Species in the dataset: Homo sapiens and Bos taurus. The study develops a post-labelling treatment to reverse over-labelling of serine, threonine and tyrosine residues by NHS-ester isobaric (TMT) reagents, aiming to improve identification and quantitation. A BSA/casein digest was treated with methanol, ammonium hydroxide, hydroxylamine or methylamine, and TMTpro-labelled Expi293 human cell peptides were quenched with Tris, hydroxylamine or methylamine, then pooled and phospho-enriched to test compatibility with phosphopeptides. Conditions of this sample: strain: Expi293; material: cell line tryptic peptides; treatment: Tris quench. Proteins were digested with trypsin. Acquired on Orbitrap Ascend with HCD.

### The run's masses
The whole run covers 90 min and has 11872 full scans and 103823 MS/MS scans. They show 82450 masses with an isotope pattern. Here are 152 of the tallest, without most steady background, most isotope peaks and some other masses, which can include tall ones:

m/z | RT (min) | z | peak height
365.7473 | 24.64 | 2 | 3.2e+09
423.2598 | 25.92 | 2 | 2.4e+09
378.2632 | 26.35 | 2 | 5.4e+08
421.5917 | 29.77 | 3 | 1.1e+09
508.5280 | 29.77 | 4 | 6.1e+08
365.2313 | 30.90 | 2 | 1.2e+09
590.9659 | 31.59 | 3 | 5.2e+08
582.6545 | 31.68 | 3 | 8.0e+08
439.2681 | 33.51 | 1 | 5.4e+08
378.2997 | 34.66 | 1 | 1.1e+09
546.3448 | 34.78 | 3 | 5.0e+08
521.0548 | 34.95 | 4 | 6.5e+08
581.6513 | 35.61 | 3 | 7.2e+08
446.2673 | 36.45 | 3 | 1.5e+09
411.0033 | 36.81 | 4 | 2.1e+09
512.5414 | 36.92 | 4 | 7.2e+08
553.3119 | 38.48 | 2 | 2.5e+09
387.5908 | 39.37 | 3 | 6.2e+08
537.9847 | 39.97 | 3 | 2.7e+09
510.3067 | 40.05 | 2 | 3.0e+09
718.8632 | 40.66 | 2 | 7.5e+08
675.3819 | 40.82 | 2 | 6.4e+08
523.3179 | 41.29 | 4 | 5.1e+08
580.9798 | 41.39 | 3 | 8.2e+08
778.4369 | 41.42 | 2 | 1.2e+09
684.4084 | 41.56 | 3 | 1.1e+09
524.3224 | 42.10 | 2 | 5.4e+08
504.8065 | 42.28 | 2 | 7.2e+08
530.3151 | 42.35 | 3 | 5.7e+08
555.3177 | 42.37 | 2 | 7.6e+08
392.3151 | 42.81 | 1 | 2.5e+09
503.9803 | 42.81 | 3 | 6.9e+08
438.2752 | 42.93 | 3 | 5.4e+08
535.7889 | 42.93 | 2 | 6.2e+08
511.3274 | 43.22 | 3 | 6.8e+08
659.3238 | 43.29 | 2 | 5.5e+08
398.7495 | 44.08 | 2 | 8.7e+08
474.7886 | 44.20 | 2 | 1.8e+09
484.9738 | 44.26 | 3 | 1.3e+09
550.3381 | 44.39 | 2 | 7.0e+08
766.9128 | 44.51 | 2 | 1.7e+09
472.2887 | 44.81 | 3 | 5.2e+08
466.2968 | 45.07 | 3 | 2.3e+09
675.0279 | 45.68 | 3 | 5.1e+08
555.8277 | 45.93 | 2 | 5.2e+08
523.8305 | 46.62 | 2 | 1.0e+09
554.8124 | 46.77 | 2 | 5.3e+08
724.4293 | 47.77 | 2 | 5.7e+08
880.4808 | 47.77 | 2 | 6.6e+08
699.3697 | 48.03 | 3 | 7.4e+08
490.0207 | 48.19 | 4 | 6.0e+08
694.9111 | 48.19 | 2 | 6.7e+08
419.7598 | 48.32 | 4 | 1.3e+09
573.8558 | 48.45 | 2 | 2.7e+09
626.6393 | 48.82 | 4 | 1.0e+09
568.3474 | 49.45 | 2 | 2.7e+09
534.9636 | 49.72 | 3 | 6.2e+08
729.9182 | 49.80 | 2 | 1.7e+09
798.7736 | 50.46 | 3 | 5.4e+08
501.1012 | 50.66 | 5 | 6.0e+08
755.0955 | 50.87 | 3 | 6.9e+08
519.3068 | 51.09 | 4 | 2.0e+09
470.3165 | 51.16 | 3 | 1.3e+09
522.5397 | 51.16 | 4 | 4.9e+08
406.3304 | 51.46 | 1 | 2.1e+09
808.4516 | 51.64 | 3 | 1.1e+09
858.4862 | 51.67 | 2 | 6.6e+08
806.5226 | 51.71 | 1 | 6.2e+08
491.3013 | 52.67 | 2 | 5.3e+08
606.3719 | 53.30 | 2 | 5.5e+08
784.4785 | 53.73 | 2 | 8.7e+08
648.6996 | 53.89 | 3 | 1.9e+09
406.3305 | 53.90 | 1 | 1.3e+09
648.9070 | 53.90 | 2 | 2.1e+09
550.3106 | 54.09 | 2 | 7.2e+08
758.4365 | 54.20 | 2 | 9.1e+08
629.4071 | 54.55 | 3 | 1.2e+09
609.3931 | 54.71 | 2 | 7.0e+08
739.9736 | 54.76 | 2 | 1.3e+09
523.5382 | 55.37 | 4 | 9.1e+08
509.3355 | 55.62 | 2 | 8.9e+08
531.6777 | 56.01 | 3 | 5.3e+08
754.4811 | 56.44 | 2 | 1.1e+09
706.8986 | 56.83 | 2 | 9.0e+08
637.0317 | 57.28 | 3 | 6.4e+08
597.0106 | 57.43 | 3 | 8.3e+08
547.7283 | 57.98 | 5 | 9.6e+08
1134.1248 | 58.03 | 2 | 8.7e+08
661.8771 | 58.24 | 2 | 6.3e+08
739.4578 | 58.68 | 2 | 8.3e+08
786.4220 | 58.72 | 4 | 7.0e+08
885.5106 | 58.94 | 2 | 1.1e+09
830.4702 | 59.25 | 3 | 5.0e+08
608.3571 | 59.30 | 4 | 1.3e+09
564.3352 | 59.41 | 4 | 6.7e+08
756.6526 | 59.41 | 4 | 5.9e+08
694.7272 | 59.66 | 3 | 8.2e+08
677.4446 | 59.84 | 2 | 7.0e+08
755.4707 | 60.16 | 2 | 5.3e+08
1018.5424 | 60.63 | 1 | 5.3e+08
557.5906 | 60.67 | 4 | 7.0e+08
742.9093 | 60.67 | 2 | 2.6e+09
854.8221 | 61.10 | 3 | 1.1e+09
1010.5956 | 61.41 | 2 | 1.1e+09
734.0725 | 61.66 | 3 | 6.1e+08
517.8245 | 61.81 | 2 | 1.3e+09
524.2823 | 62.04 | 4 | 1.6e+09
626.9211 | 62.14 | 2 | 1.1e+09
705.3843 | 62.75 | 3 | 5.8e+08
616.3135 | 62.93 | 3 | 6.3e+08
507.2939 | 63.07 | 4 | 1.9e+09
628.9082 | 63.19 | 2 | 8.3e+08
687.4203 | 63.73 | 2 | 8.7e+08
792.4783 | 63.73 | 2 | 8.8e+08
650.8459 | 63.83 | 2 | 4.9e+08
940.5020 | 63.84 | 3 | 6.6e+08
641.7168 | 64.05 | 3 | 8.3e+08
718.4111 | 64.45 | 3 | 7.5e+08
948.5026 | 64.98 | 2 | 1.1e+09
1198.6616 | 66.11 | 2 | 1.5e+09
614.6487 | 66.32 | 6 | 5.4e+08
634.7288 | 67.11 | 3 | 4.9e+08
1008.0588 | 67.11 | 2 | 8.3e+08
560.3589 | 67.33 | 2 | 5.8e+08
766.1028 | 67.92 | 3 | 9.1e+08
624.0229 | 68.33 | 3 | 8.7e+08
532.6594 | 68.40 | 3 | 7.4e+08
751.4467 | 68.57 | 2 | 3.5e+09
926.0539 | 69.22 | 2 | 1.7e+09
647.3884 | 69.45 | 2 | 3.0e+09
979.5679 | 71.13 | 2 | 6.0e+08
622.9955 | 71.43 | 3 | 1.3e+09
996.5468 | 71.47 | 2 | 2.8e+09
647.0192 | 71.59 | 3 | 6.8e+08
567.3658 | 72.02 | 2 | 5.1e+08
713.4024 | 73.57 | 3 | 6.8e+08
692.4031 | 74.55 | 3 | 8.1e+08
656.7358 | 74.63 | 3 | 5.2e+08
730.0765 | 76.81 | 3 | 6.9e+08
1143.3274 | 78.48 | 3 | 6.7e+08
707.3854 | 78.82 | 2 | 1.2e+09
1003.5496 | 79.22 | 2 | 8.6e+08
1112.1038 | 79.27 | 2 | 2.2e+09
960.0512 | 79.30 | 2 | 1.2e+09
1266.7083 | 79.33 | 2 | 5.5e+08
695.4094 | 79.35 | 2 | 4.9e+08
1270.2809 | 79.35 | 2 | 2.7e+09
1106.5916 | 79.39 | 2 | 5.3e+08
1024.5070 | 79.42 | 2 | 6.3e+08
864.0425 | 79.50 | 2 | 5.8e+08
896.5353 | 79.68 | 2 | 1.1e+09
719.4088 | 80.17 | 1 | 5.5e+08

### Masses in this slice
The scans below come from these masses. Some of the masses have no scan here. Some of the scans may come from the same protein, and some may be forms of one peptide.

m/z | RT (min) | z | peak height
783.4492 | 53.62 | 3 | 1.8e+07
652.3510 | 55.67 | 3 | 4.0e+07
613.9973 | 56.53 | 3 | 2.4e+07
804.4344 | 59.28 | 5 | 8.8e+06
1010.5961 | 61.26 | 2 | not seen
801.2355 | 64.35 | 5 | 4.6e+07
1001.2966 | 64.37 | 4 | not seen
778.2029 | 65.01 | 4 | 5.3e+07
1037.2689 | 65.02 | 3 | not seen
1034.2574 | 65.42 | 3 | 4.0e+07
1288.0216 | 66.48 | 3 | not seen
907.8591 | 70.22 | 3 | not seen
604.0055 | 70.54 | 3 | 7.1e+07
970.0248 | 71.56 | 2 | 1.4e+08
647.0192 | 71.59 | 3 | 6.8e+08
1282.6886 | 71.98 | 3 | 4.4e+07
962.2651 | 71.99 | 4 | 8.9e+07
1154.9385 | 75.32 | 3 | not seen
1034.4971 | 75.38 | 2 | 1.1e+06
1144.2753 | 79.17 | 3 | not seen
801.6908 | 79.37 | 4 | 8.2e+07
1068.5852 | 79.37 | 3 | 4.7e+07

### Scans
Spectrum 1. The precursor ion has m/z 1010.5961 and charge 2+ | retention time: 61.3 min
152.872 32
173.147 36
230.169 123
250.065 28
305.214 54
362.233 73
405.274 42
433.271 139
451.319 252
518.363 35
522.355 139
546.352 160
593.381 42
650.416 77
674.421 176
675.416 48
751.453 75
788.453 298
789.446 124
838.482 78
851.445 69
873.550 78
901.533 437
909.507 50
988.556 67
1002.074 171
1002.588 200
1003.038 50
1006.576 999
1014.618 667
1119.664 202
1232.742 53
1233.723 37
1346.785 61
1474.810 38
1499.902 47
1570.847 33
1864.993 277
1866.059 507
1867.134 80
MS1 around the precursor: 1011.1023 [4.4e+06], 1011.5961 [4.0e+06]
Fragment annotation: 451.319: y1 +K(tmtpro); 522.355: y2 +A; 593.381: y3 +A; 650.416: y4 +G; 751.453: y5 +T; 838.482: y6 +S; 909.507: y7 +A; 1006.576: y8 +P; 1119.664: y9 +I; 1232.742: y10 +I; 1346.785: y11 +N; 362.233: b1 +(tmtpro)-G; 433.271: b2 +A; 546.352: b3 +L; 674.421: b4 +Q; 788.453: b5 +N; 901.533: b6 +I; 1014.618: b7 +I; 988.556: y8-H2O; 405.274: a2; 518.363: a3; 1002.074: prec-NH3++; 305.214: tag ion
Shortlist:
1. (tmtpro)-GALQNIIPASTGAAK(tmtpro) (high, 99%)

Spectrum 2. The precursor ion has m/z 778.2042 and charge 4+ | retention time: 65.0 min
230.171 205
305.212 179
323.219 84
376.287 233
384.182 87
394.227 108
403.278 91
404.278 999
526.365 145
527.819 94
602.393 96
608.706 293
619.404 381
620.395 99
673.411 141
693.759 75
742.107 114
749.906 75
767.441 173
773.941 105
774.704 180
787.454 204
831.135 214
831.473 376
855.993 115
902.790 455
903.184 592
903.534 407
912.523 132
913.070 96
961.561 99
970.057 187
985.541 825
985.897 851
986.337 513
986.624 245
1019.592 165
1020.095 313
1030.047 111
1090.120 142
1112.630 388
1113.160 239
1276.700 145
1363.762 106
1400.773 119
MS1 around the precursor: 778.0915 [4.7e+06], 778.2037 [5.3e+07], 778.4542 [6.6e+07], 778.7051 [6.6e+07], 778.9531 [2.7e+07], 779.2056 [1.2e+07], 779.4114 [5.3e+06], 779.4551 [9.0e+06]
Fragment annotation: 619.404: y3 +PAK(tmtpro); 855.993: y9++; 608.706: y10+++ +L; 970.057: y11++ +D; 1019.592: y12++ +V; 1112.630: y14++ +SV; 742.107: y14+++; 404.278: b1 +(tmtpro)-V; 673.411: b4 +PTA; 787.454: b5 +N; 1030.047: b16++; 831.135: b17+++ +K(tmtpro); 903.534: y10-H2O++; 376.287: a1; 773.941: prec-NH3++++; 384.182: internal PTAN; 305.212: tag ion; 831.473: b17+++ 13C; 1020.095: y12++ 13C
Shortlist:
1. (tmtpro)-VPTANVSVVDLTC(cam)RLEK(tmtpro)PAK(tmtpro) (high, 99%)

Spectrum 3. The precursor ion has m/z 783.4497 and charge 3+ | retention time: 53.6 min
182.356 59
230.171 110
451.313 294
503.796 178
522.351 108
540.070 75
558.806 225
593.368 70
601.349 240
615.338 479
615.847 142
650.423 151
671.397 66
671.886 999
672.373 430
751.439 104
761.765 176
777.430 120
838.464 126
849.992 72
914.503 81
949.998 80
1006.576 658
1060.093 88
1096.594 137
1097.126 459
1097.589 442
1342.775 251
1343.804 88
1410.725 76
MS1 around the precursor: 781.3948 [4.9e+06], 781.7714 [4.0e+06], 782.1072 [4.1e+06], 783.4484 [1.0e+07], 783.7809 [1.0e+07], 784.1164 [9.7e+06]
Against scan 1, the neutral mass is about 328.15 Da heavier. Recurring here: scan 1's y1, y2, y4 and y8. Shifted by that mass: that scan's b7 to 1342.775 (b10 here).
Fragment annotation: 451.313: y1 +K(tmtpro); 522.351: y2 +A; 650.423: y4 +GA; 1006.576: y8; 503.796: y8++; 558.806: b8++; 615.338: b9++ +I; 1342.775: b10 +I; 671.886: b10++; 849.992: b14++; 672.373: b4-H2O
Shortlist:
1. (tmtpro)-DGRGALQNIIPASTGAAK(tmtpro) (fairly high, 90%)

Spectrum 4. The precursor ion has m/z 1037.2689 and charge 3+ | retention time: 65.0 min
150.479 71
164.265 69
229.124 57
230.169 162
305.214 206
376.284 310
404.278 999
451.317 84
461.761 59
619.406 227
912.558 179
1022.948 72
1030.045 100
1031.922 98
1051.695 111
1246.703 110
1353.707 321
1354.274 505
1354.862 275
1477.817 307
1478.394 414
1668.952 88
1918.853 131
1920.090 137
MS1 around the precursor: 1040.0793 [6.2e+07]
Same neutral mass as scan 2, at another charge and at about the same time. Recurring here: that scan's b1, b16++ and y3.
Fragment annotation: 451.317: y1 +K(tmtpro); 619.406: y3 +PA; 1051.695: y4 +K(tmtpro); 912.558: y10++; 404.278: b1 +(tmtpro)-V; 1030.045: b16++; 376.284: a1; 305.214: tag ion
Shortlist:
1. (tmtpro)-VPTANVSVVDLTC(cam)RLEK(tmtpro)PAK(tmtpro) (fairly high, 90%)

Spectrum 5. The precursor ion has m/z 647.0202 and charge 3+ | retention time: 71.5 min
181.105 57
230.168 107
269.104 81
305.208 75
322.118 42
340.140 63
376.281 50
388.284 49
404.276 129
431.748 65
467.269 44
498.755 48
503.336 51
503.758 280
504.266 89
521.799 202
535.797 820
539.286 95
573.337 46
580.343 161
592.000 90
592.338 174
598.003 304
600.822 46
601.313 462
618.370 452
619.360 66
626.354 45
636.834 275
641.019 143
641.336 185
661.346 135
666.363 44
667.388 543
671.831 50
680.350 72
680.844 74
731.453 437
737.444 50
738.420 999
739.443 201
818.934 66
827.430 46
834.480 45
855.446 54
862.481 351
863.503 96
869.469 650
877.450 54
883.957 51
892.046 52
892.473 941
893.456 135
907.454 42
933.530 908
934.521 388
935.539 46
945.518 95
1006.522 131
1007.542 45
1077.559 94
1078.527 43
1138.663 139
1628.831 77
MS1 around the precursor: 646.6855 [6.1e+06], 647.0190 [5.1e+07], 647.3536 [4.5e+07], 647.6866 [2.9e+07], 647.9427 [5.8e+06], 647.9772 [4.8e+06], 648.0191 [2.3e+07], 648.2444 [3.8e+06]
Fragment annotation: 667.388: y3 +SK(tmtpro)E; 738.420: y4 +A; 869.469: y5 +M; 1006.522: y6 +H; 503.758: y6++; 1077.559: y7 +A; 539.286: y7++; 661.346: y9++ +LM; 404.276: b1 +(tmtpro)-V; 503.336: b2 +V; 618.370: b3 +D; 731.453: b4 +L; 862.481: b5 +M; 933.530: b6 +A; 535.797: b7++ +H; 601.313: b8++ +M; 636.834: b9++ +A; 680.350: b10++ +S; 376.281: a1; 641.019: prec-H2O+++; 641.336: prec-NH3+++; 269.104: internal HM; 340.140: internal MAH
Shortlist:
1. (tmtpro)-VVDLMAHMASK(tmtpro)E (high, 99%)

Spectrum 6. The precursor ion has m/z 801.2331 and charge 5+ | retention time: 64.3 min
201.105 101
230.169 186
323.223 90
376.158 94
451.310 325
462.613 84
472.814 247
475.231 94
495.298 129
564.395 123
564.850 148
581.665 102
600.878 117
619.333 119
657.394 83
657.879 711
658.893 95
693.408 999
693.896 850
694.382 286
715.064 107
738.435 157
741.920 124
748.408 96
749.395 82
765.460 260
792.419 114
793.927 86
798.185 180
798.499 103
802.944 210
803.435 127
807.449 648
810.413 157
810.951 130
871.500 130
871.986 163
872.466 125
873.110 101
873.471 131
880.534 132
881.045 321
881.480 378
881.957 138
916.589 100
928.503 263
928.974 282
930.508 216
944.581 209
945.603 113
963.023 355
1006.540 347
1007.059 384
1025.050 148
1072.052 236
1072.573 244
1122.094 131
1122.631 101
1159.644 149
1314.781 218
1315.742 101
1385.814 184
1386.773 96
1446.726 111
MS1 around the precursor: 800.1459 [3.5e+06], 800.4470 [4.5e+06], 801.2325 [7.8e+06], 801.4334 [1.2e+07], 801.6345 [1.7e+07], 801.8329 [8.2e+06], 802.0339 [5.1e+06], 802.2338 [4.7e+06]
Fragment annotation: 451.310: y1 +K(tmtpro); 564.395: y2 +L; 765.460: y4 +NS; 738.435: y7++ +K(tmtpro)YD; 802.944: y8++ +E; 871.500: y9++ +H; 928.503: y10++ +N; 619.333: y10+++; 1006.540: y12++ +GV; 1072.052: y13++ +M; 715.064: y13+++; 873.110: y17+++; 472.814: b6++; 564.850: b8++ +PS; 1314.781: b10 +AD; 657.879: b10++; 1385.814: b11 +A; 693.408: b11++; 741.920: b12++ +P; 807.449: b13++ +M; 930.508: b15++ +FV; 871.986: b14-H2O++; 872.466: b14-NH3++; 1122.094: b19-H2O++; 475.231: internal PMFV
Shortlist:
1. (tmtpro)-RVIISAPSADAPMFVMGVNHEK(tmtpro)YDNSLK(tmtpro) (fairly high, 90%)

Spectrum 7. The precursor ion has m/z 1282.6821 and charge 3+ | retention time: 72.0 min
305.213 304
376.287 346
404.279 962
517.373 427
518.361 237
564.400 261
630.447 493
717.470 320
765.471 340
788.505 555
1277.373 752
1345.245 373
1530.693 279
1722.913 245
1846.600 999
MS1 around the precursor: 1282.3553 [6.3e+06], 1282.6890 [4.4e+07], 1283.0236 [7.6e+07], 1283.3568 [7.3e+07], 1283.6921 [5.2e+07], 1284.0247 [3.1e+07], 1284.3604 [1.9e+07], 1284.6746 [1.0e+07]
Fragment annotation: 564.400: y2 +LK(tmtpro); 765.471: y4 +NS; 404.279: b1 +(tmtpro)-V; 517.373: b2 +I; 630.447: b3 +I; 717.470: b4 +S; 788.505: b5 +A; 376.287: a1; 305.213: tag ion
Shortlist:
1. (tmtpro)-VIISAPSADAPMFVMGVNHEK(tmtpro)YDNSLK(tmtpro) (fairly high, 90%)

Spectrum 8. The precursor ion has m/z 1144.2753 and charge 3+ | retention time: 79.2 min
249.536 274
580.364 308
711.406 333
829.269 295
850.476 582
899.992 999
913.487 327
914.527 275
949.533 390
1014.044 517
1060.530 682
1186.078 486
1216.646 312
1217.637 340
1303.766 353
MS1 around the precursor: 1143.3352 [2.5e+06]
Fragment annotation: 580.364: y2 +EK(tmtpro); 711.406: y3 +M; 913.487: y5 +TT; 1216.646: y8 +GVF; 850.476: b10++; 899.992: b11++ +V; 949.533: b12++ +V; 1014.044: b13++ +E
Shortlist:
1. (tmtpro)-IK(tmtpro)WGDAGAEYVVESTGVFTTMEK(tmtpro) (fairly high, 90%)

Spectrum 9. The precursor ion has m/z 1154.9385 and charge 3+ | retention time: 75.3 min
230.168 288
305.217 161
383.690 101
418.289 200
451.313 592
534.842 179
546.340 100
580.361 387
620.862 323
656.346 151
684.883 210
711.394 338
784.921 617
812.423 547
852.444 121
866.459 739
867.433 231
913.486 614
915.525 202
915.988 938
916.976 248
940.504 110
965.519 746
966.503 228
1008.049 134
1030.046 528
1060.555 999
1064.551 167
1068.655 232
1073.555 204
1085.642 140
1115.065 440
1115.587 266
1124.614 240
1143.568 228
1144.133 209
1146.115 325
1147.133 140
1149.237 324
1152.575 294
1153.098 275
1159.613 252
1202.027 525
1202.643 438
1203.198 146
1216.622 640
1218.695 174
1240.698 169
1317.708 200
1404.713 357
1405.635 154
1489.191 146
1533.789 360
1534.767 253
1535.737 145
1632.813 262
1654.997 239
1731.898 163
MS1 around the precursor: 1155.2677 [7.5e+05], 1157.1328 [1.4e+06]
Against scan 8, the neutral mass is about 31.99 Da heavier. Shared peaks include that scan's y2, y3, y5 and y8. Shifted by that mass, divided by the ion's charge: that scan's b10++ to 866.459, b11++ to 915.988, b12++ to 965.519, b13++ to 1030.046.
Fragment annotation: 451.313: y1 +K(tmtpro); 580.361: y2 +E; 711.394: y3 +M; 913.486: y5 +TT; 1060.555: y6 +F; 1159.613: y7 +V; 1216.622: y8 +G; 1317.708: y9 +T; 1404.713: y10 +S; 1632.813: y12 +VE; 418.289: b1 +(tmtpro)-I; 1068.655: b3 +K(tmtpro)W(diox); 1240.698: b5 +GD; 620.862: b5++; 684.883: b7++ +AG; 784.921: b9++ +AE; 1731.898: b10 +Y; 866.459: b10++; 915.988: b11++ +V; 965.519: b12++ +V; 1030.046: b13++ +E; 1073.555: b14++ +S; 1152.575: b16++ +TG; 1064.551: b14-H2O++; 1115.065: b15-H2O++; 1143.568: b16-H2O++; 1149.237: prec-NH3+++
Shortlist:
1. (tmtpro)-IK(tmtpro)W(diox)GDAGAEYVVESTGVFTTMEK(tmtpro) (fairly high, 90%)

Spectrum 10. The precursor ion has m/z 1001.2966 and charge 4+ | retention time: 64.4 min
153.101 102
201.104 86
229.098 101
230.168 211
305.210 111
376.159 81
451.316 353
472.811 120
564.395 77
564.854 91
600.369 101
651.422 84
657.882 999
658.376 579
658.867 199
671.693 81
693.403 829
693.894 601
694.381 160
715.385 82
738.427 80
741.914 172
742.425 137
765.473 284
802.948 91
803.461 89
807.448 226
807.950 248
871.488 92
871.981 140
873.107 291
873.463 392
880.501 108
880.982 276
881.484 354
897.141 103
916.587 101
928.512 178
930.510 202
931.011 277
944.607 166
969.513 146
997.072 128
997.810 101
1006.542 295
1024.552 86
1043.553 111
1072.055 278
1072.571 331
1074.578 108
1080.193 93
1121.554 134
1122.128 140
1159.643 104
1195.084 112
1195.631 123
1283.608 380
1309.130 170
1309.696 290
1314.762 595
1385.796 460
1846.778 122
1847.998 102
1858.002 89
The same neutral mass as scan 6, at another charge and at about the same time. The peaks in common include scan 6's y4, y7++, y8++, y9++, y10++, y12++, y13++ and y17+++.
Fragment annotation: 451.316: y1 +K(tmtpro); 564.395: y2 +L; 651.422: y3 +S; 765.473: y4 +N; 880.501: y5 +D; 1043.553: y6 +Y; 738.427: y7++ +K(tmtpro); 802.948: y8++ +E; 871.488: y9++ +H; 928.512: y10++ +N; 1006.542: y12++ +GV; 1072.055: y13++ +M; 873.107: y17+++; 944.607: b6; 472.811: b6++; 564.854: b8++ +PS; 600.369: b9++ +A; 1314.762: b10 +D; 657.882: b10++; 1385.796: b11 +A; 693.403: b11++; 741.914: b12++ +P; 807.448: b13++ +M; 880.982: b14++ +F; 930.510: b15++ +V; 1024.552: b17++ +MG; 969.513: y11-NH3++; 871.981: b14-H2O++; 201.104: internal PM-CO; 229.098: internal PM; 305.210: tag ion; 807.950: b13++ 13C; 881.484: b14++ 13C; 931.011: b15++ 13C
Shortlist:
1. (tmtpro)-RVIISAPSADAPMFVMGVNHEK(tmtpro)YDNSLK(tmtpro) (high, 99%)

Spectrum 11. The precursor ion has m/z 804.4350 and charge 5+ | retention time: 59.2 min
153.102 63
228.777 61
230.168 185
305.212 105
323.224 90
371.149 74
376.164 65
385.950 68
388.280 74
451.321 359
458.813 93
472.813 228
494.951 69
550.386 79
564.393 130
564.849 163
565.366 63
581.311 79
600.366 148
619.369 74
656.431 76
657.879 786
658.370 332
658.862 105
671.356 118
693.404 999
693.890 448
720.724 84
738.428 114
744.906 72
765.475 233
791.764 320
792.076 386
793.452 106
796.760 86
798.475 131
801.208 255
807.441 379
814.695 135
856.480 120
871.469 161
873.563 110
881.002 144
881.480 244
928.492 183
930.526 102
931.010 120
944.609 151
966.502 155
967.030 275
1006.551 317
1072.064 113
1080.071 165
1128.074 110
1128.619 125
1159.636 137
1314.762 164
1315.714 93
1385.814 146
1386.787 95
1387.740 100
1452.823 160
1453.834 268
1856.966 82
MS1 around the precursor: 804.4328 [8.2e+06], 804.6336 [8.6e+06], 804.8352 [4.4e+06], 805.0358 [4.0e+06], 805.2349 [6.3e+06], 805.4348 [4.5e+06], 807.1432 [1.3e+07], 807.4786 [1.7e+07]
Against scan 10, this peptide measures about 15.98 Da heavier. Recurring here: scan 10's b15++, y1, y2, y4, y7++, y9++, y10++ and y12++.
Fragment annotation: 451.321: y1 +K(tmtpro); 564.393: y2 +L; 765.475: y4 +NS; 738.428: y7++ +K(tmtpro)YD; 871.469: y9++ +HE; 928.492: y10++ +N; 1006.551: y12++ +GV; 1080.071: y13++ +M(ox); 873.563: b5; 944.609: b6 +A; 472.813: b6++; 564.849: b8++ +PS; 600.366: b9++ +A; 1314.762: b10 +D; 657.879: b10++; 1385.814: b11 +A; 693.404: b11++; 807.441: b13++ +PM; 881.002: b14++ +F; 930.526: b15++ +V; 656.431: b3-NH3; 376.164: internal PMF; 305.212: tag ion
Shortlist:
1. (tmtpro)-RVIISAPSADAPMFVM(ox)GVNHEK(tmtpro)YDNSLK(tmtpro) (fairly high, 90%)

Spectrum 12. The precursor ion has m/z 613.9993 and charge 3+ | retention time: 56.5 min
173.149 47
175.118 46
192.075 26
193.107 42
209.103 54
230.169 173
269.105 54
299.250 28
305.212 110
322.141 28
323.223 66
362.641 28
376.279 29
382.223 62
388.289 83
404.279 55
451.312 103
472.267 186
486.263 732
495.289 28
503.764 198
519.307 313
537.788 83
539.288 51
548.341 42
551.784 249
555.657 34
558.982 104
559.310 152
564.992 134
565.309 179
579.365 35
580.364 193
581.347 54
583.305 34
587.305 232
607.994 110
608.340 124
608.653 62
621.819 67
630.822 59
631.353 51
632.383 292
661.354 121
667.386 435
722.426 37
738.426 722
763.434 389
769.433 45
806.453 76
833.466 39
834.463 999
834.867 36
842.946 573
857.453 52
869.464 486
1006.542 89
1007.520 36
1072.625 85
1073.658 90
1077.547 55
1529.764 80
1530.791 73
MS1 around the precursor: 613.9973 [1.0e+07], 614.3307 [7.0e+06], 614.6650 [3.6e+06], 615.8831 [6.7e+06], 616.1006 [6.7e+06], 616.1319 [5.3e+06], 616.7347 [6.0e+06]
Compared with scan 5, the neutral mass is about 99.06 Da lighter. Shared peaks include scan 5's y3, y4, y5, y6, y6++, y7, y7++ and y9++. Moved by the same mass, divided by the ion's charge: scan 5's b3 to 519.307 (b2 here), b4 to 632.383 (b3 here), b5 to 763.434 (b4 here), b6 to 834.463 (b5 here), b7++ to 486.263 (b6++ here).
Fragment annotation: 580.364: y2 +K(tmtpro)E; 667.386: y3 +S; 738.426: y4 +A; 869.464: y5 +M; 1006.542: y6 +H; 503.764: y6++; 1077.547: y7 +A; 539.288: y7++; 661.354: y9++ +LM; 404.279: b1 +(tmtpro)-V; 519.307: b2 +D; 632.383: b3 +L; 763.434: b4 +M; 834.463: b5 +A; 486.263: b6++ +H; 551.784: b7++ +M; 587.305: b8++ +A; 630.822: b9++ +S; 621.819: b9-H2O++; 376.279: a1; 607.994: prec-H2O+++; 209.103: internal AH; 269.105: internal HM; 305.212: tag ion
Shortlist:
1. (tmtpro)-VDLMAHMASK(tmtpro)E (high, 99%)

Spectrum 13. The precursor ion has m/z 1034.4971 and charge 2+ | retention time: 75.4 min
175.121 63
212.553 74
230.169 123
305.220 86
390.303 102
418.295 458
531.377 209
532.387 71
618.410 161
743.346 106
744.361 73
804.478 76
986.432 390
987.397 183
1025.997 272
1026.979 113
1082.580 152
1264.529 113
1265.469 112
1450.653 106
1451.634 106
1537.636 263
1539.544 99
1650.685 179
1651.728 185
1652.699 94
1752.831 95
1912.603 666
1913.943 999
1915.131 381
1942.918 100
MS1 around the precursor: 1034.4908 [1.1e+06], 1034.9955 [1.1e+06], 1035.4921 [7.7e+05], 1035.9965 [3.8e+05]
Fragment annotation: 175.121: y1 +R; 743.346: y6; 986.432: y8 +NE; 1264.529: y10 +YD; 1537.636: y12 +SW; 418.295: b1 +(tmtpro)-L; 531.377: b2 +I; 618.410: b3 +S; 804.478: b4 +W; 1082.580: b6 +YD; 390.303: a1; 1025.997: prec-NH3++
Shortlist:
1. (tmtpro)-LISWYDNEFGYSNR (high, 99%)

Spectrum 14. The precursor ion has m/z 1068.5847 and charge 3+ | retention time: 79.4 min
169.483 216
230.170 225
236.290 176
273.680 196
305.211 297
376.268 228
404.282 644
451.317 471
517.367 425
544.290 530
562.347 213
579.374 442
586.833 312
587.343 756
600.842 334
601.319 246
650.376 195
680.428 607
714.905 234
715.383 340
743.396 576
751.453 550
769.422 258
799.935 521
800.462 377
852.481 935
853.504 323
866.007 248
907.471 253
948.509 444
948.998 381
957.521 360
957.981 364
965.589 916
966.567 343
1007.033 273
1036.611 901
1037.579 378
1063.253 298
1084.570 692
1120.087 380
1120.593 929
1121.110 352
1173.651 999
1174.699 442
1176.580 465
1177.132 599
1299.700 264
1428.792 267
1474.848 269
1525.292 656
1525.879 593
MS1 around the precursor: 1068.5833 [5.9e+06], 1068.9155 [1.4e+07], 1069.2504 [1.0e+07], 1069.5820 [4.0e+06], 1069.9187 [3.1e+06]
Fragment annotation: 451.317: y1 +K(tmtpro); 579.374: y2 +Q; 680.428: y3 +T; 751.453: y4 +A; 965.589: y6 +IT; 1036.611: y7 +A; 587.343: y8++ +H; 1474.848: y11 +TTV; 404.282: b1 +(tmtpro)-V; 517.367: b2 +I; 544.290: b7++; 600.842: b8++ +I; 650.376: b9++ +V; 1428.792: b10 +E; 714.905: b10++; 743.396: b11++ +G; 799.935: b12++ +L; 1084.570: b17++; 1120.087: b18++ +A; 562.347: y2-NH3; 907.471: b14-NH3++; 957.521: b15-H2O++; 957.981: b15-NH3++; 1007.033: b16-H2O++; 305.211: tag ion; 1120.593: b18++ 13C
Shortlist:
1. (tmtpro)-VIHDNFGIVEGLMTTVHAITATQK(tmtpro) (high, 99%)

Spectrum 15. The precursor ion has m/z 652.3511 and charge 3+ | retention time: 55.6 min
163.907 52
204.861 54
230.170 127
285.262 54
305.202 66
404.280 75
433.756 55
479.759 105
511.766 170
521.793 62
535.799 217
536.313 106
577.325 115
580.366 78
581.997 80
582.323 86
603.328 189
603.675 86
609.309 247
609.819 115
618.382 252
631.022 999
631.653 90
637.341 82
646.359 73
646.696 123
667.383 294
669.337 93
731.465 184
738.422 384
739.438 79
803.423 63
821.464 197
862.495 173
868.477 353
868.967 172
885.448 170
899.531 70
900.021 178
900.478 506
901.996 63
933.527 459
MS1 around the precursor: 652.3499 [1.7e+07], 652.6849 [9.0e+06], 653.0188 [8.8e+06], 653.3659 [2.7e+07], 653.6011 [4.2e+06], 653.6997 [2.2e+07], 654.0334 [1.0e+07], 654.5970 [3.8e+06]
Against scan 5, the neutral mass is about 15.99 Da heavier. The peaks in common include that scan's b1, b3, b4, b5, b6, b7++, y3 and y4. Shifted by that mass, divided by the ion's charge: that scan's b8++ to 609.309, y5 to 885.448, y6++ to 511.766, y9++ to 669.337.
Fragment annotation: 580.366: y2 +K(tmtpro)E; 667.383: y3 +S; 738.422: y4 +A; 885.448: y5 +M(ox); 511.766: y6++ +H; 669.337: y9++ +LMA; 404.280: b1 +(tmtpro)-V; 618.382: b3 +VD; 731.465: b4 +L; 862.495: b5 +M; 933.527: b6 +A; 535.799: b7++ +H; 609.309: b8++ +M(ox); 821.464: y5-CH4SO; 637.341: y9-CH4SO++; 631.022: prec-CH4SO+++; 646.359: prec-H2O+++; 646.696: prec-H2O+++ 13C
Shortlist:
1. (tmtpro)-VVDLMAHM(ox)ASK(tmtpro)E (high, 99%)

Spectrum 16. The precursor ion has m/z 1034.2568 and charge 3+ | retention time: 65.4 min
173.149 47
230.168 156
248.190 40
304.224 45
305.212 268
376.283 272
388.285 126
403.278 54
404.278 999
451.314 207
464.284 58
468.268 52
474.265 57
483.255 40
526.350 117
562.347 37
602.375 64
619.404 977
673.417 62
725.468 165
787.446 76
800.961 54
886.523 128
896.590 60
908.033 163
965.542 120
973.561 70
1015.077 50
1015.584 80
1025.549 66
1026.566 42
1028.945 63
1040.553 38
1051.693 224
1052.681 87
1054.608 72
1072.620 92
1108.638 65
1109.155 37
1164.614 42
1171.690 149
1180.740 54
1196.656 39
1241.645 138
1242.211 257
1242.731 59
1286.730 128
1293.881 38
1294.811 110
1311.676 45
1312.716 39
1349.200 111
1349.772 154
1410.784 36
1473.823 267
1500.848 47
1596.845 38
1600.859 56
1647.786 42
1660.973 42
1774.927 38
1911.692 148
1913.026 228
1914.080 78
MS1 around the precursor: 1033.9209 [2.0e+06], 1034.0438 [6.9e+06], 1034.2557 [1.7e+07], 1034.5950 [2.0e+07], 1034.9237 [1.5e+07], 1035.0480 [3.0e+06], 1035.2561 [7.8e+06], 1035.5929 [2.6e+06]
Relative to scan 4, this peptide measures about 9.04 Da lighter. Recurring here: scan 4's b1, y1, y3 and y4. Moved by the same mass, divided by the ion's charge: scan 4's b16++ to 1025.549, y10++ to 908.033.
Fragment annotation: 451.314: y1 +K(tmtpro); 619.404: y3 +PA; 1051.693: y4 +K(tmtpro); 526.350: y4++; 1180.740: y5 +E; 725.468: y7++ +RL; 800.961: y8++ +C(triox); 908.033: y10++ +LT; 965.542: y11++ +D; 1015.077: y12++ +V; 404.278: b1 +(tmtpro)-V; 602.375: b3 +PT; 673.417: b4 +A; 787.446: b5 +N; 886.523: b6 +V; 973.561: b7 +S; 1072.620: b8 +V; 1171.690: b9 +V; 1286.730: b10 +D; 1500.848: b12 +LT; 1025.549: b16++; 1913.026: y11-NH3; 1054.608: b8-H2O; 376.283: a1; 483.255: internal PTANV; 562.347: internal EK(tmtpro); 305.212: tag ion; 1015.584: y12++ 13C
Shortlist:
1. (tmtpro)-VPTANVSVVDLTC(triox)RLEK(tmtpro)PAK(tmtpro) (fairly high, 85%)

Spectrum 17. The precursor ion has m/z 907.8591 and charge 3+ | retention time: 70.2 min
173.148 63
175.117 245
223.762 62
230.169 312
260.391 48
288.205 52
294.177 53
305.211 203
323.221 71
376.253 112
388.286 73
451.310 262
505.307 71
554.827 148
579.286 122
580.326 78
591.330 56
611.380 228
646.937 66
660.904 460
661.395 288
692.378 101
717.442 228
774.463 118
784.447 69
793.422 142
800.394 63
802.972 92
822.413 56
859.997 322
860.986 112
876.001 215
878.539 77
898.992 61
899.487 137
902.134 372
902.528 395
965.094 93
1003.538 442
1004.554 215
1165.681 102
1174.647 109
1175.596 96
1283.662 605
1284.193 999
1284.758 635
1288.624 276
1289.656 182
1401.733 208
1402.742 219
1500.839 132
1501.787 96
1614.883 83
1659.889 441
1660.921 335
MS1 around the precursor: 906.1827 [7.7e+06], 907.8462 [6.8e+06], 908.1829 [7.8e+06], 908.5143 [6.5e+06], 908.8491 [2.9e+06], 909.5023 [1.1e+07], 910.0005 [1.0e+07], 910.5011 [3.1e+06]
Fragment annotation: 175.117: y1 +R; 579.286: y4 +FQE; 692.378: y5 +I; 793.422: y6 +T; 1003.538: y8 +PI; 1401.733: y12; 1500.839: y13 +V; 376.253: b1 +(tmtpro)-A; 554.827: b5++; 611.380: b6++ +L; 660.904: b7++ +V; 717.442: b8++ +I; 774.463: b9++ +N; 802.972: b10++ +G; 859.997: b11++ +N; 591.330: a3; 305.211: tag ion; 1402.742: y12 13C
Shortlist:
1. (tmtpro)-AENGK(tmtpro)LVINGNPITIFQER (fairly high, 90%)

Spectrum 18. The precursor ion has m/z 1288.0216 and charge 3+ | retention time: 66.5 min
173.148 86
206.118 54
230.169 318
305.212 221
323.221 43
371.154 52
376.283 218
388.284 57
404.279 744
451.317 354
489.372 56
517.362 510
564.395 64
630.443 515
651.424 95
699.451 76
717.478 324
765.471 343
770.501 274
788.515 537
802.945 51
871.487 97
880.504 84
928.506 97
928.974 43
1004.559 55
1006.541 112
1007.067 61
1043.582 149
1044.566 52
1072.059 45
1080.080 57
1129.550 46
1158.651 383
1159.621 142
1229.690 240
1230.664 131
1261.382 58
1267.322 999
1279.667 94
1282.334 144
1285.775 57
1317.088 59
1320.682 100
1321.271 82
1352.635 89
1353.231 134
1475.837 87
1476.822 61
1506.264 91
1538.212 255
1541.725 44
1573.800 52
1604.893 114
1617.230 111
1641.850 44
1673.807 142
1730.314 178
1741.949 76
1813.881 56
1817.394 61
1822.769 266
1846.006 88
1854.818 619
Compared with scan 7, the neutral mass is about 16.02 Da heavier. Shared peaks include that scan's b1, b2, b3, b4, b5, y2 and y4.
Fragment annotation: 451.317: y1 +K(tmtpro); 564.395: y2 +L; 651.424: y3 +S; 765.471: y4 +N; 880.504: y5 +D; 1043.582: y6 +Y; 1475.837: y7 +K(tmtpro); 1604.893: y8 +E; 802.945: y8++; 1741.949: y9 +H; 871.487: y9++; 928.506: y10++ +N; 1006.541: y12++ +GV; 1072.059: y13++ +M; 404.279: b1 +(tmtpro)-V; 517.362: b2 +I; 630.443: b3 +I; 717.478: b4 +S; 788.515: b5 +A; 1158.651: b9; 1229.690: b10 +A; 1129.550: b19++; 699.451: b4-H2O; 770.501: b5-H2O; 376.283: a1; 489.372: a2; 1282.334: prec-NH3+++; 371.154: internal PSAD; 305.212: tag ion
Shortlist:
1. (tmtpro)-VIISAPSADAPM(ox)FVMGVNHEK(tmtpro)YDNSLK(tmtpro) (medium, 70%)
2. (tmtpro)-VIISAPSADAPMFVM(ox)GVNHEK(tmtpro)YDNSLK(tmtpro) (very low, 30%)

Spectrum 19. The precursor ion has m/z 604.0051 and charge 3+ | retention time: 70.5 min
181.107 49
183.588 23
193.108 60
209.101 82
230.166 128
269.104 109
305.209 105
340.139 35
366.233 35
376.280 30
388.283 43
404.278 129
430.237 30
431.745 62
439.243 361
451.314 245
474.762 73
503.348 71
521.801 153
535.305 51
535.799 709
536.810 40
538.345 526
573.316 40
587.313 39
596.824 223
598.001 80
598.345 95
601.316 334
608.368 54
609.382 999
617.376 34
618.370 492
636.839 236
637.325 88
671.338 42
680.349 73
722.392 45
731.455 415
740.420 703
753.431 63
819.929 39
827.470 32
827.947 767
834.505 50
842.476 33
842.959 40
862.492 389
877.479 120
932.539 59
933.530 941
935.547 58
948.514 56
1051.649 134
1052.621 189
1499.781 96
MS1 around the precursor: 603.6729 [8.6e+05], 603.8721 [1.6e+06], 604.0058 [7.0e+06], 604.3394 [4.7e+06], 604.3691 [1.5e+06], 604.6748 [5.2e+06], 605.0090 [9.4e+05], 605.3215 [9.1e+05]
Against scan 5, the neutral mass is about 129.05 Da lighter. The peaks in common include that scan's b3, b4, b5, b6, b7++, b8++, b9++ and b10++. Shifted by that mass, divided by the ion's charge: scan 5's y3 to 538.345 (y2 here), y4 to 609.382 (y3 here), y5 to 740.420 (y4 here), y6 to 877.479 (y5 here), y6++ to 439.243 (y5++ here).
Fragment annotation: 451.314: y1 +K(tmtpro); 538.345: y2 +S; 609.382: y3 +A; 740.420: y4 +M; 877.479: y5 +H; 439.243: y5++; 948.514: y6 +A; 474.762: y6++; 596.824: y8++ +LM; 404.278: b1 +(tmtpro)-V; 503.348: b2 +V; 618.370: b3 +D; 731.455: b4 +L; 862.492: b5 +M; 933.530: b6 +A; 535.799: b7++ +H; 601.316: b8++ +M; 636.839: b9++ +A; 680.349: b10++ +S; 430.237: y5-H2O++; 376.280: a1; 598.001: prec-H2O+++; 181.107: internal AH-CO; 209.101: internal AH; 269.104: internal HM; 340.139: internal MAH; 305.209: tag ion
Shortlist:
1. (tmtpro)-VVDLMAHMASK(tmtpro) (high, 99%)

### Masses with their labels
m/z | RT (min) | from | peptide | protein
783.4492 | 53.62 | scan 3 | (tmtpro)-DGRGALQNIIPASTGAAK(tmtpro) | GAPDH
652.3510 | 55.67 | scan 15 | (tmtpro)-VVDLMAHM(ox)ASK(tmtpro)E | GAPDH
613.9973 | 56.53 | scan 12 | (tmtpro)-VDLMAHMASK(tmtpro)E | GAPDH
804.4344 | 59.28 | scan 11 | (tmtpro)-RVIISAPSADAPMFVM(ox)GVNHEK(tmtpro)YDNSLK(tmtpro) | GAPDH
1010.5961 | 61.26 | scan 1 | (tmtpro)-GALQNIIPASTGAAK(tmtpro) | GAPDH
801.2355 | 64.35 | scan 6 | (tmtpro)-RVIISAPSADAPMFVMGVNHEK(tmtpro)YDNSLK(tmtpro) | GAPDH
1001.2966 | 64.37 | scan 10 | (tmtpro)-RVIISAPSADAPMFVMGVNHEK(tmtpro)YDNSLK(tmtpro) | GAPDH
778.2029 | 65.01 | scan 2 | (tmtpro)-VPTANVSVVDLTC(cam)RLEK(tmtpro)PAK(tmtpro) | GAPDH
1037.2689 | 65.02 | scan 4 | (tmtpro)-VPTANVSVVDLTC(cam)RLEK(tmtpro)PAK(tmtpro) | GAPDH
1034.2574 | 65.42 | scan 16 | (tmtpro)-VPTANVSVVDLTC(triox)RLEK(tmtpro)PAK(tmtpro) | GAPDH
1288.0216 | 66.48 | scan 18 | (tmtpro)-VIISAPSADAPM(ox)FVMGVNHEK(tmtpro)YDNSLK(tmtpro) (site uncertain) | GAPDH
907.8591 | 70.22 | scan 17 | (tmtpro)-AENGK(tmtpro)LVINGNPITIFQER | GAPDH
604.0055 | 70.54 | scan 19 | (tmtpro)-VVDLMAHMASK(tmtpro) | GAPDH
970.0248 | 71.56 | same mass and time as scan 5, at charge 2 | (tmtpro)-VVDLMAHMASK(tmtpro)E | GAPDH
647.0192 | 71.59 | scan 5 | (tmtpro)-VVDLMAHMASK(tmtpro)E | GAPDH
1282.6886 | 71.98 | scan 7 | (tmtpro)-VIISAPSADAPMFVMGVNHEK(tmtpro)YDNSLK(tmtpro) | GAPDH
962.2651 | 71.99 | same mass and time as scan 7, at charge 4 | (tmtpro)-VIISAPSADAPMFVMGVNHEK(tmtpro)YDNSLK(tmtpro) | GAPDH
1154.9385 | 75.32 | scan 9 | (tmtpro)-IK(tmtpro)W(diox)GDAGAEYVVESTGVFTTMEK(tmtpro) | GAPDH
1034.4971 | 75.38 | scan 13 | (tmtpro)-LISWYDNEFGYSNR | GAPDH
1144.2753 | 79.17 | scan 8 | (tmtpro)-IK(tmtpro)WGDAGAEYVVESTGVFTTMEK(tmtpro) | GAPDH
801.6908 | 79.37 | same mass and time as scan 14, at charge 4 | (tmtpro)-VIHDNFGIVEGLMTTVHAITATQK(tmtpro) | GAPDH
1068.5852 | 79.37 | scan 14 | (tmtpro)-VIHDNFGIVEGLMTTVHAITATQK(tmtpro) | GAPDH

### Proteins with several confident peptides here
- Scans 1, 2, 3, 4, 5, 6, 7, 8, 9, 10, 11, 12, 13, 14, 15, 16, 17, 18 and 19: 12 peptides of Glyceraldehyde-3-phosphate dehydrogenase (GAPDH, P04406). These scans cover residues 62-80, 85-107, 118-145, 163-186, 198-215, 235-254 and 310-335 of its 335 residues.